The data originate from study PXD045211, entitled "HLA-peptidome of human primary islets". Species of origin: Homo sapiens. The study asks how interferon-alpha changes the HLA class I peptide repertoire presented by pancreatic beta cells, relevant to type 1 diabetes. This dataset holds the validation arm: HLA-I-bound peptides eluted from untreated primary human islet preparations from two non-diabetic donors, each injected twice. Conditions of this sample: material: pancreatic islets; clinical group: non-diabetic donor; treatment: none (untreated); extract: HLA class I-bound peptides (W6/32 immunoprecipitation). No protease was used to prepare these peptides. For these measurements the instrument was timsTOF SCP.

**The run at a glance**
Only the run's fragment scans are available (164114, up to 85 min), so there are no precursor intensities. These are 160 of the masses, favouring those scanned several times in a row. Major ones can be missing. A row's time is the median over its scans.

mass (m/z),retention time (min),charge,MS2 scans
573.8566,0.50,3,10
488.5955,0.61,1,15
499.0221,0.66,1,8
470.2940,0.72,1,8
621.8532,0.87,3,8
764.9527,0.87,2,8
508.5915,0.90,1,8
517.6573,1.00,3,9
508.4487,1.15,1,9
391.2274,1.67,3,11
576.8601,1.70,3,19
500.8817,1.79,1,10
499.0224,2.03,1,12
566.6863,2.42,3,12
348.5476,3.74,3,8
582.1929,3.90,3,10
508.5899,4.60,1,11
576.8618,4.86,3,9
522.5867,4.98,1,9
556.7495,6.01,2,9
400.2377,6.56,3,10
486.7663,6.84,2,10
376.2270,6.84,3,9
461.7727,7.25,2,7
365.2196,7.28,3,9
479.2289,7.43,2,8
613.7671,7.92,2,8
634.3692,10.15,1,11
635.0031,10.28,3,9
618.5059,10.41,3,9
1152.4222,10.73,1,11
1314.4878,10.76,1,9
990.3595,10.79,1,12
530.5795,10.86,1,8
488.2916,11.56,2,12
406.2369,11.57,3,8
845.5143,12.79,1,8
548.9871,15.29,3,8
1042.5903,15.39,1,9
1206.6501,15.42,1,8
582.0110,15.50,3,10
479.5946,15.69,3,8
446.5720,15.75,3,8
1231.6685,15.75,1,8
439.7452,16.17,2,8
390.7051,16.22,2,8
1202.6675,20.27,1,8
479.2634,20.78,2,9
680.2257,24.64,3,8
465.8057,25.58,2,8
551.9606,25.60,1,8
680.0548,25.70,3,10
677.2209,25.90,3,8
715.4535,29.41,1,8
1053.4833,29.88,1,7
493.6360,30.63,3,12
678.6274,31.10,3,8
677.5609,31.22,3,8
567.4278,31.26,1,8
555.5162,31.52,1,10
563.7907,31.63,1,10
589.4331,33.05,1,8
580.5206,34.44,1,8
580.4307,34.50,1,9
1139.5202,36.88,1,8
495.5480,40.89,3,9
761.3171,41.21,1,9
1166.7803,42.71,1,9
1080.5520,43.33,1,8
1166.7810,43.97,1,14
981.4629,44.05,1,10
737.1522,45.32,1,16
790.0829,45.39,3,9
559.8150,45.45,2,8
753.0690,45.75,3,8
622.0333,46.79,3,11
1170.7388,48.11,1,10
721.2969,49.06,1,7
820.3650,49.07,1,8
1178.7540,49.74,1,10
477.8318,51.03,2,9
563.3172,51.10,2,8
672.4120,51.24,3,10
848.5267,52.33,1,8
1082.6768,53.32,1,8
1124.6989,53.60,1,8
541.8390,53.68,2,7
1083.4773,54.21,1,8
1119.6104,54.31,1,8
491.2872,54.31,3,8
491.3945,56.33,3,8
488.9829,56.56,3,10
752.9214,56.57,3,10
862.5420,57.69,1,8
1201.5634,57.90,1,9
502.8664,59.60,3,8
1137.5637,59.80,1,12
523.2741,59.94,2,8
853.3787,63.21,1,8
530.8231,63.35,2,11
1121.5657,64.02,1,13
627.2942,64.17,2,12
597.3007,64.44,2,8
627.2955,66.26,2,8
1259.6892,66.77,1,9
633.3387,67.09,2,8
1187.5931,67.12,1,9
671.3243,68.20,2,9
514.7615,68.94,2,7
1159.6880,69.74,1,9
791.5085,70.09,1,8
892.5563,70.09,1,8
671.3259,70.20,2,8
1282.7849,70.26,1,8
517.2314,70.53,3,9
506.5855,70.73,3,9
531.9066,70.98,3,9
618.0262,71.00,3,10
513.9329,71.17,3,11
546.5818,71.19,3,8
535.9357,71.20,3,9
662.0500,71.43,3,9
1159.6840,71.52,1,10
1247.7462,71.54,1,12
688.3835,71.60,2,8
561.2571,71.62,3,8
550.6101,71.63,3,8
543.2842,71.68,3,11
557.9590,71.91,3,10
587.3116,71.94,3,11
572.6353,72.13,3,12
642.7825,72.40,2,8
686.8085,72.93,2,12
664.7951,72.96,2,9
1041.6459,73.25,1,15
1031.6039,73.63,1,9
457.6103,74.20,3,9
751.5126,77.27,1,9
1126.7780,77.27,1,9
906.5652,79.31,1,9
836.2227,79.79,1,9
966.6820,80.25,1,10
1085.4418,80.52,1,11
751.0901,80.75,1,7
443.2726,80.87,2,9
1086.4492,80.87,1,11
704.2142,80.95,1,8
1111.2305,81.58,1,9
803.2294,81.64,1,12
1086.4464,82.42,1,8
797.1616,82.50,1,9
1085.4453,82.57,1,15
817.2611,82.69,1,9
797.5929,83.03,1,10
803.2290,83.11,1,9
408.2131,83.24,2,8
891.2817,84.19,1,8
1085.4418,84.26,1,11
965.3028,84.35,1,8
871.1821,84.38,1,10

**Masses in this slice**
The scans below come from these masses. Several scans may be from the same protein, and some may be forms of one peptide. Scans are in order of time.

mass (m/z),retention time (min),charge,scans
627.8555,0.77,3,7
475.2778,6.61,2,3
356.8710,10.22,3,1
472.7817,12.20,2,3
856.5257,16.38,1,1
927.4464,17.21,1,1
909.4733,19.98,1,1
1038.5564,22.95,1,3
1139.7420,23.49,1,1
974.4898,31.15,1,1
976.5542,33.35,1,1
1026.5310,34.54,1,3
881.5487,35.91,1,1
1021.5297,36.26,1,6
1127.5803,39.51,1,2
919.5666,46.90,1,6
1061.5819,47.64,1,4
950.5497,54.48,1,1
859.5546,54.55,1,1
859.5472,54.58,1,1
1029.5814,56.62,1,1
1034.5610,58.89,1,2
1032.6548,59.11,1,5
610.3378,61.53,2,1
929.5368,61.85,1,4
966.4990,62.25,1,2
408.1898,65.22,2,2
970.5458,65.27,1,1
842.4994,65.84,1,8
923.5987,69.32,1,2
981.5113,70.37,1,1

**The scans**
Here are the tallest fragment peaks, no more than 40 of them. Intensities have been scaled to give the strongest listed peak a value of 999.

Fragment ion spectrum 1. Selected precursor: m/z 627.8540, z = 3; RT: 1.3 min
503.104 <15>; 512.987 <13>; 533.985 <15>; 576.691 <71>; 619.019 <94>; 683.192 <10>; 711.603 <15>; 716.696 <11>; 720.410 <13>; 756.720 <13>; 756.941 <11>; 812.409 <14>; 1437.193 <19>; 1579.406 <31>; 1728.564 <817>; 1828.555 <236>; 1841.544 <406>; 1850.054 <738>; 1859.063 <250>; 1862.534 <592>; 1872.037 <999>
Peak assignments: no assignments
Rank 1: unknown

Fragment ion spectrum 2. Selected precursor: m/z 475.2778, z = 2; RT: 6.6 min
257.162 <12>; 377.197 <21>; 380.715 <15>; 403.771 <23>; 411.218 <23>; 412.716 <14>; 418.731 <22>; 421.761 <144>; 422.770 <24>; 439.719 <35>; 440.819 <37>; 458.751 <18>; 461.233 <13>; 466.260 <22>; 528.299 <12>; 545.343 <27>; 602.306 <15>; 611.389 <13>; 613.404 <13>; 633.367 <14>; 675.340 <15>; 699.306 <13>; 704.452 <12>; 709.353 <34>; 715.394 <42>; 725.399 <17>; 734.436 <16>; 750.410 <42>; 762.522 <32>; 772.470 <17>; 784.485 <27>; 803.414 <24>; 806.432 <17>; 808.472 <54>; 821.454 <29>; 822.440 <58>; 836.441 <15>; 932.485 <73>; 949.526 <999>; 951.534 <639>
Peak assignments: no assignments
Rank 1: no peptide assigned

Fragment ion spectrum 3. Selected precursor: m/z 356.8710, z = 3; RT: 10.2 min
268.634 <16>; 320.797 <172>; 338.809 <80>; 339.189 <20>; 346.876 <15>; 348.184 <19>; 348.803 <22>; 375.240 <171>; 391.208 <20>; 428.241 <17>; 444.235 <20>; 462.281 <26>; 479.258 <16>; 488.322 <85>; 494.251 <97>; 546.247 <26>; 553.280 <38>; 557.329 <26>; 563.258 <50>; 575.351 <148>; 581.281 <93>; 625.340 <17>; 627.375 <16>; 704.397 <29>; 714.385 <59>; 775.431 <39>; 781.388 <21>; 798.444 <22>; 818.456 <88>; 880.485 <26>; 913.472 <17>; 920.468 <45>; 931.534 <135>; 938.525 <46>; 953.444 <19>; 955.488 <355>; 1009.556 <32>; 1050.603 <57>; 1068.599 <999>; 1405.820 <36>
Peak assignments:
| m/z | ion |
|---|---|
| 348.18 | b3-NH3 |
| 375.24 | y3 |
| 391.21 | b7^2+ |
| 488.32 | y4 |
| 494.25 | b4 |
| 553.28 | a5 |
| 557.33 | y5-H2O |
| 563.26 | b5-H2O |
| 575.35 | y5 |
| 581.28 | b5 |
| 704.40 | y6 |
| 775.43 | y7 |
| 781.39 | b7 |
| 920.47 | b8-NH3 |
| 931.53 | y8 |
| 1068.60 | parent |
Rank 1: HRAESLSRL (prob. 99%)

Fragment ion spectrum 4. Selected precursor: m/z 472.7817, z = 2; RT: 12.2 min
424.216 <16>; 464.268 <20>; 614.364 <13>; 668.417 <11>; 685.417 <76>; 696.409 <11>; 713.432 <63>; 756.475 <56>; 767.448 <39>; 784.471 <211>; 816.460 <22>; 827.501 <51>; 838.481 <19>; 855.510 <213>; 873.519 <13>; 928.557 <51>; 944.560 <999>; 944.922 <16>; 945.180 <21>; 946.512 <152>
Peak assignments:
| m/z | ion |
|---|---|
| 464.27 | parent-NH3^2+ |
| 614.36 | b5 |
| 696.41 | b6-NH3 |
| 713.43 | b6 |
| 756.48 | a7 |
| 767.45 | b7-NH3 |
| 784.47 | b7 |
| 816.46 | y8 |
| 827.50 | a8 |
| 838.48 | b8-NH3 |
| 855.51 | b8 |
| 944.56 | parent |
Rank 1: KERISVAAA (prob. 99%)

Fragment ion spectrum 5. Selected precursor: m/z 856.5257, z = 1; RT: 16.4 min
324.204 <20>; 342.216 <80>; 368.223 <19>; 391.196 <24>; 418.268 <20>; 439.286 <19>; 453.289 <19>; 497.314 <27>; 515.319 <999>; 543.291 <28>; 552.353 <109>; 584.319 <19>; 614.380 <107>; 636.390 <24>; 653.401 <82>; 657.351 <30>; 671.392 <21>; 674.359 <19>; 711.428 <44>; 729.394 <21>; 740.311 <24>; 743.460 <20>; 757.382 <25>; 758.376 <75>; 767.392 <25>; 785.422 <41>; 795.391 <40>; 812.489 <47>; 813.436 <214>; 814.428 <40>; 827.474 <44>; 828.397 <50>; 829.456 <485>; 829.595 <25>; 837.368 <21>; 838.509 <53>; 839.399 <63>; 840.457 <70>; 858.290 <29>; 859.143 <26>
Peak assignments:
| m/z | ion |
|---|---|
| 342.22 | b3 |
| 418.27 | y4 |
| 497.31 | y5-H2O |
| 515.32 | y5 |
| 552.35 | b5 |
| 653.40 | b6 |
Rank 1: NKVPLTGK (prob. 98%)

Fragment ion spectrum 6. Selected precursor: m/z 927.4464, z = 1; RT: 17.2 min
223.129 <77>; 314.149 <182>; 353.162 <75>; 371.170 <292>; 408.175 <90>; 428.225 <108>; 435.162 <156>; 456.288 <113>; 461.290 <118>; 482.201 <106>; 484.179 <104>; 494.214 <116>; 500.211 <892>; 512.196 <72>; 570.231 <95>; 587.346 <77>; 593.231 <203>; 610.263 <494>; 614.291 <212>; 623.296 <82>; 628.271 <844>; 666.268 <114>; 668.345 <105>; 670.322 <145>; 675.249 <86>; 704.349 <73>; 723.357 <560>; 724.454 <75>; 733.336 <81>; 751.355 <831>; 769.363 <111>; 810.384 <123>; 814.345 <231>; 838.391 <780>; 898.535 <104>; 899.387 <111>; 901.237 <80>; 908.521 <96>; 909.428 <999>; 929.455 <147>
Peak assignments:
| m/z | ion |
|---|---|
| 314.15 | y3 |
| 353.16 | y4-H2O |
| 371.17 | y4 |
| 428.23 | b3 |
| 482.20 | y5-H2O |
| 500.21 | y5 |
| 610.26 | y6-H2O |
| 614.29 | b5 |
| 628.27 | y6 |
| 723.36 | a6 |
| 733.34 | b6-H2O |
| 751.36 | b6 |
| 810.38 | a7 |
| 814.35 | y7 |
| 838.39 | b7 |
| 909.43 | parent-H2O |
Rank 1: LWQEGHSA (prob. 99%)

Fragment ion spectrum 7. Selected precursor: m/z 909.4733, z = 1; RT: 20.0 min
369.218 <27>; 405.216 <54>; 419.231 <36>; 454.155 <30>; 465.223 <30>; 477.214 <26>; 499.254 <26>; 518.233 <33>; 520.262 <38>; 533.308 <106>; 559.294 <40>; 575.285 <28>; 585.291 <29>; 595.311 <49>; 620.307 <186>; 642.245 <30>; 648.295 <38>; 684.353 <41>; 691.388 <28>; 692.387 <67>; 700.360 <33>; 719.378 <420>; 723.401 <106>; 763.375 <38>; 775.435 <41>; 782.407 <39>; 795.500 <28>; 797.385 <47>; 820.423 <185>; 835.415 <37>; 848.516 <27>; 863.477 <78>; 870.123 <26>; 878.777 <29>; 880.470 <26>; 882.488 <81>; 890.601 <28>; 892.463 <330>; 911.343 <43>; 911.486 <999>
Peak assignments:
| m/z | ion |
|---|---|
| 405.22 | int TGFV |
| 419.23 | y4-H2O |
| 595.31 | y6 |
| 620.31 | b6 |
| 691.39 | a7 |
| 719.38 | b7 |
| 723.40 | y7 |
| 820.42 | b8 |
| 835.42 | y8-NH3 |
Rank 1: GEKTGFVTA (prob. 99%)

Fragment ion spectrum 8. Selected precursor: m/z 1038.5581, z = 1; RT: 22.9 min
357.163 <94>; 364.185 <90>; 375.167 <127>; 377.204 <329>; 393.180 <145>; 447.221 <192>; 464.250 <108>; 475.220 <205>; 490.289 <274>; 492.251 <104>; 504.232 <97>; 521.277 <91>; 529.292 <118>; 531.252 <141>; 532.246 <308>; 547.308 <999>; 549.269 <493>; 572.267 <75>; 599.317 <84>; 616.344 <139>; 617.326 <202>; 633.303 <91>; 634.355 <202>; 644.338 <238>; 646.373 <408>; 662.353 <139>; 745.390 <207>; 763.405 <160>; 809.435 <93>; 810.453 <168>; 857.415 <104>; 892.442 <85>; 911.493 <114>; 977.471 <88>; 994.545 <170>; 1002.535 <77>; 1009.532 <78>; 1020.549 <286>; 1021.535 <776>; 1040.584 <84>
Peak assignments:
| m/z | ion |
|---|---|
| 364.19 | int TYV |
| 377.20 | y3 |
| 393.18 | b3 |
| 464.25 | a4 |
| 475.22 | b4-NH3 |
| 490.29 | y4 |
| 492.25 | b4 |
| 521.28 | a5 |
| 529.29 | y5-H2O |
| 531.25 | b5-H2O |
| 532.25 | b5-NH3 |
| 547.31 | y5 |
| 549.27 | b5 |
| 634.36 | a6 |
| 644.34 | b6-H2O |
| 646.37 | y6 |
| 662.35 | b6 |
| 745.39 | b7-H2O |
| 763.41 | b7 |
| 809.44 | y7 |
| 892.44 | b8 |
| 1020.55 | parent-H2O |
| 1021.54 | parent-NH3 |
Rank 1: QTYVGITEK (prob. 99%)

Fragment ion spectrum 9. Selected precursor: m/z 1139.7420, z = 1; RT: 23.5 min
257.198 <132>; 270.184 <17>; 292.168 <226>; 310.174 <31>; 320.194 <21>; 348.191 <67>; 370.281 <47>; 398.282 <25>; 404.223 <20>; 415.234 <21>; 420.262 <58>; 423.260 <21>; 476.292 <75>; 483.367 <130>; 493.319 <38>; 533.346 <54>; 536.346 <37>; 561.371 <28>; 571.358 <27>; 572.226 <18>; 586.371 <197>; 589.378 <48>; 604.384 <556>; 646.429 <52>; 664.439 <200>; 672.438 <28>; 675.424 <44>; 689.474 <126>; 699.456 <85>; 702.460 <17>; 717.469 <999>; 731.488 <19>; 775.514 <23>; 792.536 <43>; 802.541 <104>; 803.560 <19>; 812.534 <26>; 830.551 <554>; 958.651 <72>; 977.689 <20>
Peak assignments:
| m/z | ion |
|---|---|
| 257.20 | int KK |
| 292.17 | y2-H2O |
| 310.17 | y2 |
| 320.19 | a3 |
| 348.19 | b3 |
| 370.28 | int KKI |
| 420.26 | int YKK |
| 423.26 | y3 |
| 476.29 | b4 |
| 483.37 | int KKIL |
| 533.35 | int LYKK |
| 536.35 | y4 |
| 586.37 | b5-H2O |
| 604.38 | b5 |
| 664.44 | y5 |
| 689.47 | a6 |
| 699.46 | b6-H2O |
| 717.47 | b6 |
| 775.51 | y6-NH3 |
| 792.54 | y6 |
| 812.53 | b7-H2O |
| 830.55 | b7 |
| 958.65 | b8 |
Rank 1: ALYKKILKY (prob. 99%)

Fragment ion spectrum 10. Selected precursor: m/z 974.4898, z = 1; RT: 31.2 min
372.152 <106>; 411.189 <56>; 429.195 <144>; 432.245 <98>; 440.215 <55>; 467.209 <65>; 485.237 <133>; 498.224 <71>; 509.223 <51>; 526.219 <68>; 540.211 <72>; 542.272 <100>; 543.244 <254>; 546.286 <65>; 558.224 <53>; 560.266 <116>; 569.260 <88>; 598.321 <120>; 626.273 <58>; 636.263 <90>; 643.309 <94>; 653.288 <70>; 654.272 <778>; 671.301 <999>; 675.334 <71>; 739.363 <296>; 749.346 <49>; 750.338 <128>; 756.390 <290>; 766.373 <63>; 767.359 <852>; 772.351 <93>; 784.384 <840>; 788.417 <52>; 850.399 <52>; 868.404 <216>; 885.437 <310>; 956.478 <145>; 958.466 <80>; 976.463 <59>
Peak assignments:
| m/z | ion |
|---|---|
| 372.15 | int ENQ |
| 411.19 | b4-H2O |
| 429.20 | b4 |
| 432.25 | y4 |
| 485.24 | int IENQ |
| 526.22 | b5-NH3 |
| 543.24 | b5 |
| 546.29 | y5 |
| 643.31 | a6 |
| 653.29 | b6-H2O |
| 654.27 | b6-NH3 |
| 671.30 | b6 |
| 675.33 | y6 |
| 756.39 | a7 |
| 766.37 | b7-H2O |
| 767.36 | b7-NH3 |
| 784.38 | b7 |
| 788.42 | y7 |
| 868.40 | b8-NH3 |
| 885.44 | b8 |
| 956.48 | parent-H2O |
Rank 1: GEIENQITA (prob. 99%)

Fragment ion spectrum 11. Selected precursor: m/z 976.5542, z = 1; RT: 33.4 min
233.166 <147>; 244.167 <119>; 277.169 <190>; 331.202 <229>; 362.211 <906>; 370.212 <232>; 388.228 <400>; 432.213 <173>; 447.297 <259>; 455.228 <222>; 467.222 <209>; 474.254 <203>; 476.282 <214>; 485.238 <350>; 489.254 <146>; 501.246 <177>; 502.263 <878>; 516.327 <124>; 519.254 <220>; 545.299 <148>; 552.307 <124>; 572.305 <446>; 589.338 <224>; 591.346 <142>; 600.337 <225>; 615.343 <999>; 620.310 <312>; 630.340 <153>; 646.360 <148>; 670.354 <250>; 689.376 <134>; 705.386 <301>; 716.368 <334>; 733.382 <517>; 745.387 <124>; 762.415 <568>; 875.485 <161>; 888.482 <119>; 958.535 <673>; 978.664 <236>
Peak assignments:
| m/z | ion |
|---|---|
| 244.17 | y2 |
| 331.20 | y3 |
| 362.21 | b3 |
| 370.21 | y4-H2O |
| 388.23 | y4 |
| 485.24 | y5-NH3 |
| 502.26 | y5 |
| 572.31 | b5-NH3 |
| 589.34 | b5 |
| 615.34 | y6 |
| 646.36 | b6 |
| 716.37 | b7-NH3 |
| 733.38 | b7 |
| 745.39 | y7-NH3 |
| 762.42 | y7 |
| 875.49 | y8 |
| 958.54 | parent-H2O |
Rank 1: TLFLNGSPK (prob. 99%)

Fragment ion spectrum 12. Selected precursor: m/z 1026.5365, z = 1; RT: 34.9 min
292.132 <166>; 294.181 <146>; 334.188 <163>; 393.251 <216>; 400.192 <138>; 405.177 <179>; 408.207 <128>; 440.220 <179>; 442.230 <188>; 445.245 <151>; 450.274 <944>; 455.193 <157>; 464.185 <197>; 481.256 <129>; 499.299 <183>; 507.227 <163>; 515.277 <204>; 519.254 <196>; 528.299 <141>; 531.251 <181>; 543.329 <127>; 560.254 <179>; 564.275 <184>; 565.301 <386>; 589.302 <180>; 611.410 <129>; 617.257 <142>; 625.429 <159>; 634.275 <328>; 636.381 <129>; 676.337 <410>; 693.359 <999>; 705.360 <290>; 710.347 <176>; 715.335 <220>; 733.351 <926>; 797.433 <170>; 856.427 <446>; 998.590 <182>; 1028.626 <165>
Peak assignments:
| m/z | ion |
|---|---|
| 292.13 | int YQ |
| 294.18 | y2 |
| 393.25 | y3 |
| 450.27 | y4 |
| 464.19 | int YQDG |
| 565.30 | y5 |
| 617.26 | b6-NH3 |
| 634.28 | b6 |
| 676.34 | y6-NH3 |
| 693.36 | y6 |
| 705.36 | a7 |
| 715.34 | b7-H2O |
| 733.35 | b7 |
| 856.43 | y7 |
Rank 1: GLYQDGVFK (prob. 99%)

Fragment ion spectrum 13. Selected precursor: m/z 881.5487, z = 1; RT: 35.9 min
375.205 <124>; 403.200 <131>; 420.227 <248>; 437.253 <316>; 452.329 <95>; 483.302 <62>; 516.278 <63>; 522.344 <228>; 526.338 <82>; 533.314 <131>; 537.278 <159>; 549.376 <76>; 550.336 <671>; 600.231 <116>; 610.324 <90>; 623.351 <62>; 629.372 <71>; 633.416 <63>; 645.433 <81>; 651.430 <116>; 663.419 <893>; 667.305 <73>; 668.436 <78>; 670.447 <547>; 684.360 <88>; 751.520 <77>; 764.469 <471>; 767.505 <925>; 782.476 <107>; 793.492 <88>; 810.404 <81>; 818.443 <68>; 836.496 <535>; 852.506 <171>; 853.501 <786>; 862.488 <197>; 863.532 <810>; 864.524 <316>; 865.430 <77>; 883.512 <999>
Peak assignments:
| m/z | ion |
|---|---|
| 420.23 | b4-NH3 |
| 437.25 | b4 |
| 452.33 | int PKIL |
| 522.34 | a5 |
| 533.31 | b5-NH3 |
| 549.38 | int PPKIL |
| 550.34 | b5 |
| 663.42 | b6 |
| 670.45 | y6 |
| 764.47 | b7 |
| 767.51 | y7 |
| 863.53 | parent-H2O |
| 864.52 | parent-NH3 |
Rank 1: NPPKILTV (prob. 99%)

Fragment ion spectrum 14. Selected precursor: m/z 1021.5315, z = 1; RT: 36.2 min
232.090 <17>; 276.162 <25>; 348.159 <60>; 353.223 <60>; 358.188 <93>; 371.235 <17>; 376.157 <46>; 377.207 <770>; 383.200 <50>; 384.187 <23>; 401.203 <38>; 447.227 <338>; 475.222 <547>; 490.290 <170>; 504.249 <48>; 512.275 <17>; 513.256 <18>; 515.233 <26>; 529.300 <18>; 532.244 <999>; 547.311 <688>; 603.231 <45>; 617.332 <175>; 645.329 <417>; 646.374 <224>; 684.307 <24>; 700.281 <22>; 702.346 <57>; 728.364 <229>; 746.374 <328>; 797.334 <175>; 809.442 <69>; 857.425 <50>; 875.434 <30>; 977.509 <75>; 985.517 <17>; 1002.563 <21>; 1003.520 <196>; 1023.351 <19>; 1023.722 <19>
Against scan 8, this peptide measures about 17.03 Da lighter. Shared peaks include that scan's y3, y4, y5, y6 and y7. Moved by the same mass: that scan's b3 to 376.16, b4 to 475.22, b5 to 532.24, b6 to 645.33, b7 to 746.37.
Peak assignments:
| m/z | ion |
|---|---|
| 276.16 | y2 |
| 348.16 | a3 |
| 371.24 | int VGIT |
| 376.16 | b3 |
| 377.21 | y3 |
| 401.20 | int GITE |
| 447.23 | a4 |
| 475.22 | b4 |
| 490.29 | y4 |
| 504.25 | a5 |
| 529.30 | y5-H2O |
| 532.24 | b5 |
| 547.31 | y5 |
| 617.33 | a6 |
| 645.33 | b6 |
| 646.37 | y6 |
| 728.36 | b7-H2O |
| 746.37 | b7 |
| 809.44 | y7 |
| 857.43 | b8-H2O |
| 875.43 | b8 |
| 1003.52 | parent-H2O |
Rank 1: [Gln->pyro-Glu]-QTYVGITEK (prob. 99%)

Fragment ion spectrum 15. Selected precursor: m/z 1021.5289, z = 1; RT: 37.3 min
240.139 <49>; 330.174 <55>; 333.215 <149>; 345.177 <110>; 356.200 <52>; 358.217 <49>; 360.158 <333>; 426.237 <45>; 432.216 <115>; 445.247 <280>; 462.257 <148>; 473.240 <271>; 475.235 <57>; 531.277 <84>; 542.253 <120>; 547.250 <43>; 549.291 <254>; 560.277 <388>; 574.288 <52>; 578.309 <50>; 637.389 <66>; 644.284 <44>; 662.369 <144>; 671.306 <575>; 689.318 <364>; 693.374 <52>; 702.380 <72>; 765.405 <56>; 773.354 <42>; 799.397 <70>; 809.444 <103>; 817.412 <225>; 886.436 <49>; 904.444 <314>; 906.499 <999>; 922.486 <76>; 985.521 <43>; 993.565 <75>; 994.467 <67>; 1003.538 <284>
Peak assignments:
| m/z | ion |
|---|---|
| 333.22 | y3 |
| 345.18 | int SEK |
| 358.22 | int PFL |
| 360.16 | b3 |
| 432.22 | int SEKS |
| 445.25 | a4 |
| 462.26 | y4 |
| 473.24 | b4 |
| 531.28 | y5-H2O |
| 549.29 | y5 |
| 560.28 | b5 |
| 574.29 | int PFLSE |
| 662.37 | y6 |
| 671.31 | b6-H2O |
| 689.32 | b6 |
| 702.38 | int PFLSEK |
| 799.40 | b7-H2O |
| 809.44 | y7 |
| 817.41 | b7 |
| 886.44 | b8-H2O |
| 904.44 | b8 |
| 906.50 | y8 |
Rank 1: DPFLSEKSV (prob. 99%)

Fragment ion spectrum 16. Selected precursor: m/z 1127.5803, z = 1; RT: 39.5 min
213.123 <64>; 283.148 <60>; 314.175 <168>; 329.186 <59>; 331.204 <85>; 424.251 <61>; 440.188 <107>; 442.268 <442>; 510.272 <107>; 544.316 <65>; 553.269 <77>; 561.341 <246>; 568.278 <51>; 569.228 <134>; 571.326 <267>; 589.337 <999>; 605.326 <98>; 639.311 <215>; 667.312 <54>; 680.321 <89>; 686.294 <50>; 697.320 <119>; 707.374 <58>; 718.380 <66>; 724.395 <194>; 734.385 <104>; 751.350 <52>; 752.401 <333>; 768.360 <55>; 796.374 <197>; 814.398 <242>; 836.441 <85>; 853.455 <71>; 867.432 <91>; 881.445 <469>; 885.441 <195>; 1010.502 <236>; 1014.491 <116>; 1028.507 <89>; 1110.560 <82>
Peak assignments:
| m/z | ion |
|---|---|
| 314.18 | b3 |
| 329.19 | int EAK |
| 424.25 | b4-H2O |
| 440.19 | int FYE |
| 442.27 | b4 |
| 510.27 | int AKFY |
| 561.34 | a5 |
| 568.28 | int KFYE |
| 569.23 | int FYEE |
| 571.33 | b5-H2O |
| 589.34 | b5 |
| 686.29 | y5 |
| 734.39 | b6-H2O |
| 752.40 | b6 |
| 814.40 | y6 |
| 853.46 | a7 |
| 867.43 | y7-H2O |
| 881.45 | b7 |
| 885.44 | y7 |
| 1010.50 | b8 |
| 1014.49 | y8 |
| 1110.56 | parent-NH3 |
Rank 1: IEAKFYEEV (prob. 99%)

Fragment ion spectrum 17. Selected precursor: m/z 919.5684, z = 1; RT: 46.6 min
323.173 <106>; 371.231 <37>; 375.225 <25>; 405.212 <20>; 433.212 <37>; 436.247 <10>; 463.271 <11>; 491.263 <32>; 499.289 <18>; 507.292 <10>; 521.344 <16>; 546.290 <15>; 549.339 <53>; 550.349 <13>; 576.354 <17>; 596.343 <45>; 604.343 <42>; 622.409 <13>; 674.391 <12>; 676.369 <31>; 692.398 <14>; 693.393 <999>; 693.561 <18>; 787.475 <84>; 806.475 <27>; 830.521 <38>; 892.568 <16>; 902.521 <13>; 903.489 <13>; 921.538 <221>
Peak assignments:
| m/z | ion |
|---|---|
| 323.17 | int PPQ |
| 371.23 | y4 |
| 491.26 | int PPQPA |
| 499.29 | y5 |
| 507.29 | int PQPAL |
| 521.34 | a5 |
| 549.34 | b5 |
| 550.35 | b5 13C |
| 596.34 | y6 |
| 604.34 | int PPQPAL |
| 676.37 | y7-NH3 |
| 693.39 | y7 |
| 806.48 | y8 |
| 830.52 | b8 |
| 902.52 | parent-NH3 |
Rank 1: LLPPQPALA (prob. 98%)

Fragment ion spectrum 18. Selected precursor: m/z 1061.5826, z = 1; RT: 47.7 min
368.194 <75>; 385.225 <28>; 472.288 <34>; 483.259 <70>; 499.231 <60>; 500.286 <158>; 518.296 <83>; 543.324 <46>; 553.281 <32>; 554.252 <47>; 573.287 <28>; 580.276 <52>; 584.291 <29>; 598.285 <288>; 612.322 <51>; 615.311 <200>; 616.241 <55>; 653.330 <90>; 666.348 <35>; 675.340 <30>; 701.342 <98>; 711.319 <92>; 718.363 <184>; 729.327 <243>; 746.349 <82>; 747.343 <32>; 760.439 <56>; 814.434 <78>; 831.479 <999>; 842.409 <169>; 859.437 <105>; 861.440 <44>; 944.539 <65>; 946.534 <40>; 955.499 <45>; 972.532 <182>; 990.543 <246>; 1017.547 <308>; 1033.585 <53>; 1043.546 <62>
Peak assignments:
| m/z | ion |
|---|---|
| 385.23 | int IRD |
| 472.29 | a4 |
| 483.26 | b4-NH3 |
| 500.29 | b4 |
| 598.29 | b5-NH3 |
| 615.31 | b5 |
| 718.36 | a6 |
| 729.33 | b6-NH3 |
| 746.35 | b6 |
| 747.34 | b6 13C |
| 831.48 | y7 |
| 842.41 | b7-NH3 |
| 859.44 | b7 |
| 944.54 | a8 |
| 955.50 | b8-NH3 |
| 972.53 | b8 |
| 1043.55 | parent-H2O |
Rank 1: TEIRDMLLA (prob. 99%)

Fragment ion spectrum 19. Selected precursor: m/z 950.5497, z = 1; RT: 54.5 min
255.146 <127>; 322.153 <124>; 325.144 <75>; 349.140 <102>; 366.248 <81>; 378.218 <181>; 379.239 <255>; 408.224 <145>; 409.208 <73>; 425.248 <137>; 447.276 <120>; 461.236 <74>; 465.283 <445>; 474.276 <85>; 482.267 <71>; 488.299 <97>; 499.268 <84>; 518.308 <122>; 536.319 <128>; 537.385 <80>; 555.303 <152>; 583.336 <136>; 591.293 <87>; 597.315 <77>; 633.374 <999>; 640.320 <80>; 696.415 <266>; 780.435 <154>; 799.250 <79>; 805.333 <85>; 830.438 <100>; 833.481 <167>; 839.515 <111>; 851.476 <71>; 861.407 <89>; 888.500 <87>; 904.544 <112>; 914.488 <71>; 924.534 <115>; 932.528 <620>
Peak assignments:
| m/z | ion |
|---|---|
| 255.15 | y2 |
| 379.24 | int PAPI |
| 447.28 | y4-H2O |
| 465.28 | y4 |
| 536.32 | y5 |
| 583.34 | b6 |
| 633.37 | y6 |
| 696.42 | b7 |
| 780.44 | y7 |
| 833.48 | b8 |
| 932.53 | parent-H2O |
Rank 1: GLFPAPIHV (prob. 99%)

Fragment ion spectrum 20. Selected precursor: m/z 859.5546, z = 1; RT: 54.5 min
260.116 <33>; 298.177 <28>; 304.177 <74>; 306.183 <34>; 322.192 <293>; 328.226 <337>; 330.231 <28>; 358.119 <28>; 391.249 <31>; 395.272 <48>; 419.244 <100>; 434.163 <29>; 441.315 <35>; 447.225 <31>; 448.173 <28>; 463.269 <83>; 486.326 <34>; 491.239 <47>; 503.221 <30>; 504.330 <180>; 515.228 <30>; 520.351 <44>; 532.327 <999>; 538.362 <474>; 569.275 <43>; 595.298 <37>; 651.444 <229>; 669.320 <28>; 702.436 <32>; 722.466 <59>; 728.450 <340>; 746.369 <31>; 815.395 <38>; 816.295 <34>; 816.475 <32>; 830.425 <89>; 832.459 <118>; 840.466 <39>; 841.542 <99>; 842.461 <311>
Peak assignments:
| m/z | ion |
|---|---|
| 322.19 | b3 |
| 328.23 | y3 |
| 391.25 | a4 |
| 395.27 | int ALPI |
| 419.24 | b4 |
| 441.32 | y4 |
| 504.33 | a5 |
| 532.33 | b5 |
| 538.36 | y5 |
| 651.44 | y6 |
| 728.45 | b7 |
| 841.54 | parent-H2O |
Rank 1: HALPIPVI (prob. 98%)

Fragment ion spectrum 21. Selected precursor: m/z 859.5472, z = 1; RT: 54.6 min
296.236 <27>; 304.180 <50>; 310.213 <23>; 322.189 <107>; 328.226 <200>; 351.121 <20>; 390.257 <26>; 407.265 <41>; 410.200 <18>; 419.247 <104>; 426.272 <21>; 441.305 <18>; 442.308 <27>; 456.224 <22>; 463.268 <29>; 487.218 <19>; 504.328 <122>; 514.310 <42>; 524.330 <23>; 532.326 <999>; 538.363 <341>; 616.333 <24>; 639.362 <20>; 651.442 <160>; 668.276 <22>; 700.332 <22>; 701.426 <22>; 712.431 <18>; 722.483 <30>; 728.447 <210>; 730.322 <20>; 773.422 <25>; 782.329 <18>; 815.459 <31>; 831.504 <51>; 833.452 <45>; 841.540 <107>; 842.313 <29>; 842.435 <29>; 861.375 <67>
The same precursor as scan 20 and at about the same time. The peaks in common include that scan's b3, b4, b5, b7, y3, y4, y5 and y6.
Peak assignments:
| m/z | ion |
|---|---|
| 310.21 | y3-H2O |
| 322.19 | b3 |
| 328.23 | y3 |
| 407.27 | int PIPV |
| 419.25 | b4 |
| 441.31 | y4 |
| 504.33 | a5 |
| 514.31 | b5-H2O |
| 532.33 | b5 |
| 538.36 | y5 |
| 651.44 | y6 |
| 722.48 | y7 |
| 728.45 | b7 |
| 841.54 | parent-H2O |
Rank 1: HALPIPVI (prob. 99%)

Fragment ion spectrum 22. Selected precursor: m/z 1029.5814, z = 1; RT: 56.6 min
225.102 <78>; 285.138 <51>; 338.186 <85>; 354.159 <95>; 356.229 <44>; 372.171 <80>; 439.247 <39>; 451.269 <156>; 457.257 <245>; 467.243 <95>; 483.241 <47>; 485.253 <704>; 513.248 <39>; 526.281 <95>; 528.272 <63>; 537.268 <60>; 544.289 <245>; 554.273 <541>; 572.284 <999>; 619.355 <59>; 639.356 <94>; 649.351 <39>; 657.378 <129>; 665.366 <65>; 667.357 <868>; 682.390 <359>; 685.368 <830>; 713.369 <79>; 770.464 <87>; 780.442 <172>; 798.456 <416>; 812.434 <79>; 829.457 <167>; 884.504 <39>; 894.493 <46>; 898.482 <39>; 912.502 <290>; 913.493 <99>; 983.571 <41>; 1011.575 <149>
Peak assignments:
| m/z | ion |
|---|---|
| 225.10 | int HS |
| 285.14 | int FH |
| 338.19 | int HSI |
| 354.16 | int FHS-H2O |
| 372.17 | int FHS |
| 451.27 | int HSIL |
| 457.26 | a4 |
| 467.24 | b4-H2O |
| 485.25 | b4 |
| 544.29 | a5 |
| 554.27 | b5-H2O |
| 572.28 | b5 |
| 657.38 | a6 |
| 665.37 | y6-NH3 |
| 667.36 | b6-H2O |
| 682.39 | y6 |
| 685.37 | b6 |
| 770.46 | a7 |
| 780.44 | b7-H2O |
| 798.46 | b7 |
| 812.43 | y7-NH3 |
| 829.46 | y7 |
| 884.50 | a8 |
| 894.49 | b8-H2O |
| 912.50 | b8 |
| 913.49 | b8 13C |
| 1011.58 | parent-H2O |
Rank 1: SLFHSILNV (prob. 99%)

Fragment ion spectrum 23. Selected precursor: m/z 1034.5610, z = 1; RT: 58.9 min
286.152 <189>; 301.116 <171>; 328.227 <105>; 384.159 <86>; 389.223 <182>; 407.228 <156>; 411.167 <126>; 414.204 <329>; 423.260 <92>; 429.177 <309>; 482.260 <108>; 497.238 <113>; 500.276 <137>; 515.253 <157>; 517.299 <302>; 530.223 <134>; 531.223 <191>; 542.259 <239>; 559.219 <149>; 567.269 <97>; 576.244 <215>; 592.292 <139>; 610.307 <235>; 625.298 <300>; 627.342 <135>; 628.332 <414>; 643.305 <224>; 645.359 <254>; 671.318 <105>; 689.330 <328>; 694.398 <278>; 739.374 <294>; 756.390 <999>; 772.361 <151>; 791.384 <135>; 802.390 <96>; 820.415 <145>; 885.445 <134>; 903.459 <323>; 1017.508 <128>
Peak assignments:
| m/z | ion |
|---|---|
| 301.12 | int DGQ |
| 328.23 | b3 |
| 389.22 | y3-H2O |
| 407.23 | y3 |
| 414.20 | int IDGQ |
| 429.18 | int DGQQ |
| 482.26 | b5-H2O |
| 500.28 | b5 |
| 592.29 | y5 |
| 610.31 | b6-H2O |
| 628.33 | b6 |
| 689.33 | y6-H2O |
| 739.37 | b7-NH3 |
| 756.39 | b7 |
| 802.39 | y7-H2O |
| 820.42 | y7 |
| 885.45 | b8-H2O |
| 903.46 | b8 |
| 1017.51 | parent-NH3 |
Rank 1: TLIDGQQFL (prob. 99%)

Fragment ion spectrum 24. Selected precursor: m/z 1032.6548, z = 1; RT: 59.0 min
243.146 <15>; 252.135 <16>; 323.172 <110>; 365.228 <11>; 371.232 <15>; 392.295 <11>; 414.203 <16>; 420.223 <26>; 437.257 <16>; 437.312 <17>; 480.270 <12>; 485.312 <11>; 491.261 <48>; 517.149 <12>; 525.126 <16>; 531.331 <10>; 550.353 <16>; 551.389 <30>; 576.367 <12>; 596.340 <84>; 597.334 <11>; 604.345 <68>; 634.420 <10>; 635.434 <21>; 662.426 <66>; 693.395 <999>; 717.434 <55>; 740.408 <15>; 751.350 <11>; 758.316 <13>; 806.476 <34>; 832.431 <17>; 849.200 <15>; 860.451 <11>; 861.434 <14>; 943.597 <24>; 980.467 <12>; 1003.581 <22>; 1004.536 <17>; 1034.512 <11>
Compared with scan 17, this peptide measures about 113.09 Da heavier. The peaks in common include that scan's y4, y6, y7 and y8. Shifted by that mass: that scan's b5 to 662.43 (b6 here), b8 to 943.60 (b9 here).
Peak assignments:
| m/z | ion |
|---|---|
| 323.17 | int PPQ |
| 371.23 | y4 |
| 420.22 | int PPQP |
| 437.31 | b4 |
| 491.26 | int PPQPA |
| 596.34 | y6 |
| 597.33 | y6 13C |
| 604.35 | int PPQPAL |
| 634.42 | a6 |
| 662.43 | b6 |
| 693.40 | y7 |
| 806.48 | y8 |
| 943.60 | b9 |
Rank 1: LLLPPQPALA (prob. 99%)

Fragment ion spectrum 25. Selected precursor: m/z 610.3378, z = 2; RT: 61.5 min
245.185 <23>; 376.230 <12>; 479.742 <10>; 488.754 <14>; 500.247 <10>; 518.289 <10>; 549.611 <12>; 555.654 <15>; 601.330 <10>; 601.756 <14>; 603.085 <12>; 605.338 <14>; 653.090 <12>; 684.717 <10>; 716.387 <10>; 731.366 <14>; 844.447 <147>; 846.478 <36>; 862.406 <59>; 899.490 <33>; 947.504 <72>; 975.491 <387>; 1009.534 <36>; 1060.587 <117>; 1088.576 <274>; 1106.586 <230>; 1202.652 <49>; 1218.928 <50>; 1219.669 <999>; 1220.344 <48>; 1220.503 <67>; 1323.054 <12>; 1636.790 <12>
Peak assignments:
| m/z | ion |
|---|---|
| 245.19 | y2 |
| 376.23 | y3 |
| 479.74 | b7-NH3^2+ |
| 601.33 | parent-H2O^2+ |
| 716.39 | b5 |
| 731.37 | int PYRWQ |
| 844.45 | b6 |
| 846.48 | y6 |
| 862.41 | int PYRWQM |
| 947.50 | a7 |
| 975.49 | b7 |
| 1009.53 | y7 |
| 1060.59 | a8 |
| 1088.58 | b8 |
| 1106.59 | y8 |
| 1219.67 | parent |
Rank 1: LPYRWQMLI (prob. 99%)

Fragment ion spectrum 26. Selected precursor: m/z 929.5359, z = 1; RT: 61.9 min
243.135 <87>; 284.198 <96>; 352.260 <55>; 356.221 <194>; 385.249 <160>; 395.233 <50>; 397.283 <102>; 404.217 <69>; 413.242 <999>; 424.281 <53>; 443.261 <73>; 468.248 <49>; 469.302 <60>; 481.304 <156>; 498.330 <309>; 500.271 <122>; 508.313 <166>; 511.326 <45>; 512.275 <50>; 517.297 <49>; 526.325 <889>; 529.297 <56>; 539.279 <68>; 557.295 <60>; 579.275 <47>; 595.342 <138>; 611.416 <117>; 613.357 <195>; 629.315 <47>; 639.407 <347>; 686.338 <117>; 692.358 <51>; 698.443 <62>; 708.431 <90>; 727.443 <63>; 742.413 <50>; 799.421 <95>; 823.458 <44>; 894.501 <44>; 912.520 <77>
Peak assignments:
| m/z | ion |
|---|---|
| 243.14 | int IE |
| 284.20 | b3 |
| 356.22 | int LIE |
| 385.25 | a4 |
| 395.23 | b4-H2O |
| 404.22 | y4 |
| 413.24 | b4 |
| 469.30 | int LIEI |
| 498.33 | a5 |
| 500.27 | y5-NH3 |
| 508.31 | b5-H2O |
| 517.30 | y5 |
| 526.33 | b5 |
| 611.42 | a6 |
| 629.32 | y6-NH3 |
| 639.41 | b6 |
| 708.43 | b7-H2O |
| 742.41 | y7-NH3 |
| 823.46 | b8-NH3 |
| 912.52 | parent-NH3 |
Rank 1: GLIEIISNA (prob. 98%)

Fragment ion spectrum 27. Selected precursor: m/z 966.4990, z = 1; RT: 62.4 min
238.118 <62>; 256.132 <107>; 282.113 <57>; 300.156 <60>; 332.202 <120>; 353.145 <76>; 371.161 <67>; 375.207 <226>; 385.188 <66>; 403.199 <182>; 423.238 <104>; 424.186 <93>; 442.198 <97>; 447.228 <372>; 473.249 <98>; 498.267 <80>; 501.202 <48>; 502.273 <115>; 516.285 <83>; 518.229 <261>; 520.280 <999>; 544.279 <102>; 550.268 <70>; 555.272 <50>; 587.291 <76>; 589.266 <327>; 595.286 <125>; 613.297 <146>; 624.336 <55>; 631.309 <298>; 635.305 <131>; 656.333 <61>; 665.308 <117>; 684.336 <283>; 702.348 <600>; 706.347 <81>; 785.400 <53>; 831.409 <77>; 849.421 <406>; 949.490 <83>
Peak assignments:
| m/z | ion |
|---|---|
| 238.12 | int PSA-H2O |
| 256.13 | int PSA |
| 300.16 | int LAD |
| 332.20 | b3 |
| 371.16 | int ADPS |
| 403.20 | int PSAF |
| 447.23 | b4 |
| 502.27 | y5-H2O |
| 516.29 | a5 |
| 520.28 | y5 |
| 544.28 | b5 |
| 613.30 | b6-H2O |
| 631.31 | b6 |
| 635.31 | y6 |
| 684.34 | b7-H2O |
| 702.35 | b7 |
| 706.35 | y7 |
| 831.41 | b8-H2O |
| 849.42 | b8 |
| 949.49 | parent-NH3 |
Rank 1: FLADPSAFV (prob. 99%)

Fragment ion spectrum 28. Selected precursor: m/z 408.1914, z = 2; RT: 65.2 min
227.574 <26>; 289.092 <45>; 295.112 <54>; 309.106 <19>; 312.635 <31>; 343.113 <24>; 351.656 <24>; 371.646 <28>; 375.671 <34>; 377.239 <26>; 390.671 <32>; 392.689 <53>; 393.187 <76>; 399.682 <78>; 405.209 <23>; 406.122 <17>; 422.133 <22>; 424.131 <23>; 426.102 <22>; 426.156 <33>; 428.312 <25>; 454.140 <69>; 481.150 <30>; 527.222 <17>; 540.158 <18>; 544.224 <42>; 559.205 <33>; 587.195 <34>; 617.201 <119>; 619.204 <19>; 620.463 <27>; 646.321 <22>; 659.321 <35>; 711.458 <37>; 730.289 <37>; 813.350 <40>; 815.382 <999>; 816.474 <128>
Peak assignments: no assignments
Rank 1: none found

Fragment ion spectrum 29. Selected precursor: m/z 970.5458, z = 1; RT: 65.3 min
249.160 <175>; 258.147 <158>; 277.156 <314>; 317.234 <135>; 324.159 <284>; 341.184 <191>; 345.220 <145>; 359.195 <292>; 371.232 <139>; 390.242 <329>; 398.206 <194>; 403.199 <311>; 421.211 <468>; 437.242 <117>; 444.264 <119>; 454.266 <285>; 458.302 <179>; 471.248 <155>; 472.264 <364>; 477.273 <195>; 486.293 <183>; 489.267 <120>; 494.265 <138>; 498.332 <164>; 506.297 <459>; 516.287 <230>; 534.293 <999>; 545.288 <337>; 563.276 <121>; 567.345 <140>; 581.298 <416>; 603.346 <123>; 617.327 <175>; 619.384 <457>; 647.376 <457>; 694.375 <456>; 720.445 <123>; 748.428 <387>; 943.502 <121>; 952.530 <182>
Peak assignments:
| m/z | ion |
|---|---|
| 249.16 | a2 |
| 258.15 | int ISG |
| 277.16 | b2 |
| 324.16 | y3 |
| 359.20 | int SGLT |
| 371.23 | int IISG |
| 390.24 | b3 |
| 437.24 | y4 |
| 477.27 | b4 |
| 494.27 | y5 |
| 506.30 | a5 |
| 516.29 | b5-H2O |
| 534.29 | b5 |
| 563.28 | y6-H2O |
| 581.30 | y6 |
| 619.38 | a6 |
| 647.38 | b6 |
| 694.38 | y7 |
| 748.43 | b7 |
| 952.53 | parent-H2O |
Rank 1: YIISGLTGF (prob. 99%)

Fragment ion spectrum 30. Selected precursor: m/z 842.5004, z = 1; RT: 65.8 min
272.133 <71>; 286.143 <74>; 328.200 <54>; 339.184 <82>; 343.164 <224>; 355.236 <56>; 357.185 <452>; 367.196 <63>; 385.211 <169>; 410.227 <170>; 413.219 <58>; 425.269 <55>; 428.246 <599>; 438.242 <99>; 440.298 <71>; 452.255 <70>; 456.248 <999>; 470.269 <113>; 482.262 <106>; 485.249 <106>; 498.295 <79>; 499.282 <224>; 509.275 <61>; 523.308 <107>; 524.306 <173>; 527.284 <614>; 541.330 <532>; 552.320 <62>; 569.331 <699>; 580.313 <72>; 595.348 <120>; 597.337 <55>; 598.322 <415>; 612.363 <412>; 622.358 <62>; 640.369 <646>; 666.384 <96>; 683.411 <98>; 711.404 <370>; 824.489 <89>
Peak assignments:
| m/z | ion |
|---|---|
| 286.14 | int LGD |
| 355.24 | int VIAA |
| 385.21 | int LGDV |
| 428.25 | a5 |
| 438.24 | b5-H2O |
| 456.25 | b5 |
| 541.33 | a6 |
| 569.33 | b6 |
| 622.36 | b7-H2O |
| 640.37 | b7 |
| 683.41 | a8 |
| 711.40 | b8 |
| 824.49 | parent-H2O |
Rank 1: ALGDVIAAL (prob. 80%); else GIADVLAAL (prob. 15%)
More than one sequence is compatible with the scan.

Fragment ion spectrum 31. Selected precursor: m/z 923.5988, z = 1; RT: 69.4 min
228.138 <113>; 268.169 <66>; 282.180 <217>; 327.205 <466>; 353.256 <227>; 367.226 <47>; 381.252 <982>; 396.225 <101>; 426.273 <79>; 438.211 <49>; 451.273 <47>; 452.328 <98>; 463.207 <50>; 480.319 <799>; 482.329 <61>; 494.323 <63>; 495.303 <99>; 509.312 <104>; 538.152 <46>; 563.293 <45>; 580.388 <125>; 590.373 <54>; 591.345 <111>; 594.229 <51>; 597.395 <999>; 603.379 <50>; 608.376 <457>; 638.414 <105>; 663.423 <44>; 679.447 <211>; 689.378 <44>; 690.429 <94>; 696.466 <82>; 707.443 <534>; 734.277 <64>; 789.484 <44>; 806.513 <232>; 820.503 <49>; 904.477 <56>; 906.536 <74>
Peak assignments:
| m/z | ion |
|---|---|
| 228.14 | b2 |
| 268.17 | int VPA |
| 282.18 | int PAL |
| 327.21 | b3 |
| 381.25 | int LVPA |
| 480.32 | int PALVV |
| 495.30 | b5 |
| 580.39 | a6 |
| 590.37 | b6-H2O |
| 591.35 | b6-NH3 |
| 597.40 | y6 |
| 608.38 | b6 |
| 679.45 | a7 |
| 690.43 | b7-NH3 |
| 696.47 | y7 |
| 707.44 | b7 |
| 789.48 | b8-NH3 |
| 806.51 | b8 |
Rank 1: NLVPALVVV (prob. 99%)

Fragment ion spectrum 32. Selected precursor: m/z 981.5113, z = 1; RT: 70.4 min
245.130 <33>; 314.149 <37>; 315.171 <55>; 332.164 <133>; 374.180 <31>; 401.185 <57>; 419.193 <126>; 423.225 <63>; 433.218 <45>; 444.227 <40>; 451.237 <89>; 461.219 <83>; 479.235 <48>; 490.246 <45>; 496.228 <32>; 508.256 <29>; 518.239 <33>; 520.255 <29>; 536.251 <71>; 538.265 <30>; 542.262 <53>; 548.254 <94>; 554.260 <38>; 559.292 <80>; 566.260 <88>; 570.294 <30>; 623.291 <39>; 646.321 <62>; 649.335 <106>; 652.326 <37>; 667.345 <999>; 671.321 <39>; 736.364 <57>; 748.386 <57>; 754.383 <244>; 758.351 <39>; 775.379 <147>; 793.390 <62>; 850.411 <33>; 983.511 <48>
Peak assignments:
| m/z | ion |
|---|---|
| 245.13 | int PF |
| 314.15 | int SPF-H2O |
| 315.17 | b3 |
| 332.16 | int SPF |
| 419.19 | int SPFS |
| 423.23 | y4 |
| 479.24 | int PFSF |
| 536.25 | int PFSFG |
| 542.26 | b5-NH3 |
| 559.29 | b5 |
| 570.29 | y5 |
| 646.32 | b6 |
| 649.34 | y6-H2O |
| 667.35 | y6 |
| 736.36 | y7-H2O |
| 754.38 | y7 |
| 775.38 | b7-H2O |
| 793.39 | b7 |
| 850.41 | b8 |
Rank 1: NISPFSFGL (prob. 99%)

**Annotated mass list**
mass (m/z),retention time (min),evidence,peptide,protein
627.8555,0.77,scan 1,unassigned,-
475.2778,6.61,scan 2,unassigned,-
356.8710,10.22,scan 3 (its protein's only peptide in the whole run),HRAESLSRL,TRNP1 (rests on one peptide)
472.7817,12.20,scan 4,KERISVAAA,PSMB5
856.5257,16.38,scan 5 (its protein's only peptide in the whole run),NKVPLTGK,TMEM263 (rests on one peptide)
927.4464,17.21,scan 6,LWQEGHSA,EPRS1
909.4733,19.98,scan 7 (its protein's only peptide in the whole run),GEKTGFVTA,PPP2R3A (rests on one peptide)
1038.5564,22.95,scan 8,QTYVGITEK,SNRNP200
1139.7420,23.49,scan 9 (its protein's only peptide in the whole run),ALYKKILKY,RAB20 (rests on one peptide)
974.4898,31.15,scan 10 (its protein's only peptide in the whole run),GEIENQITA,ROR1 (rests on one peptide)
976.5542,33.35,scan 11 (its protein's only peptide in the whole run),TLFLNGSPK,KCTD9 (rests on one peptide)
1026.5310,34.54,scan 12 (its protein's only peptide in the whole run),GLYQDGVFK,AKTIP (rests on one peptide)
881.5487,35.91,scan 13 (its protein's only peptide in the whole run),NPPKILTV,MORC4 (rests on one peptide)
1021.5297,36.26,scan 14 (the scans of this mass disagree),[Gln->pyro-Glu]-QTYVGITEK,SNRNP200
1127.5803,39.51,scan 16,IEAKFYEEV,NAP1L4 (or a close relative)
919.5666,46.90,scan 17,LLPPQPALA,ACE
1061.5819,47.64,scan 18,TEIRDMLLA,RPLP0P6 (or a close relative)
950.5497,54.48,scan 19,GLFPAPIHV,ASH1L
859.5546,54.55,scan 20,HALPIPVI,EPRS1
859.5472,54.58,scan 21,HALPIPVI,EPRS1
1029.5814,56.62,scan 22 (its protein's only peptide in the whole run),SLFHSILNV,BAIAP3 (rests on one peptide)
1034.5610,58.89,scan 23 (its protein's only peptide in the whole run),TLIDGQQFL,EXOC3L1 (rests on one peptide)
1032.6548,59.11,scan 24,LLLPPQPALA,ACE
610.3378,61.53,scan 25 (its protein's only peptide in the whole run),LPYRWQMLI,ZC3HAV1 (rests on one peptide)
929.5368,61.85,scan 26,GLIEIISNA,SNRNP200
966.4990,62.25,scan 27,FLADPSAFV,RPLP0P6 (or a close relative)
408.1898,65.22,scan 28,unassigned,-
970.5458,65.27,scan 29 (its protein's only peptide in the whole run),YIISGLTGF,ATL2 (rests on one peptide)
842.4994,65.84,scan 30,ALGDVIAAL (uncertain),"KIFC3, if the peptide is right"
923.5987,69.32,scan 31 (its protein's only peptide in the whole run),NLVPALVVV,TRAPPC11 (rests on one peptide)
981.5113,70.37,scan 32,NISPFSFGL,RPLP0P6 (or a close relative)

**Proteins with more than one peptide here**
- Scans 6, 20 and 21: 2 peptides of Bifunctional glutamate/proline--tRNA ligase (EPRS1, P07814). These scans cover residues 615-622 and 1168-1175 of its 1512 residues.
- Scans 8, 14 and 26: 2 peptides of U5 small nuclear ribonucleoprotein 200 kDa helicase (SNRNP200, O75643). These scans cover residues 687-695 and 1844-1852 of its 2136 residues.
- Scans 17 and 24: 2 peptides of Angiotensin-converting enzyme (ACE, P12821). These scans cover residues 20-29 of its 1306 residues.
- Scans 18, 27 and 32: 3 peptides of Putative ribosomal protein uL10-like (RPLP0P6, Q8NHW5). These scans cover residues 96-104, 179-187 and 268-276 of its 317 residues. Each could also come from a close relative.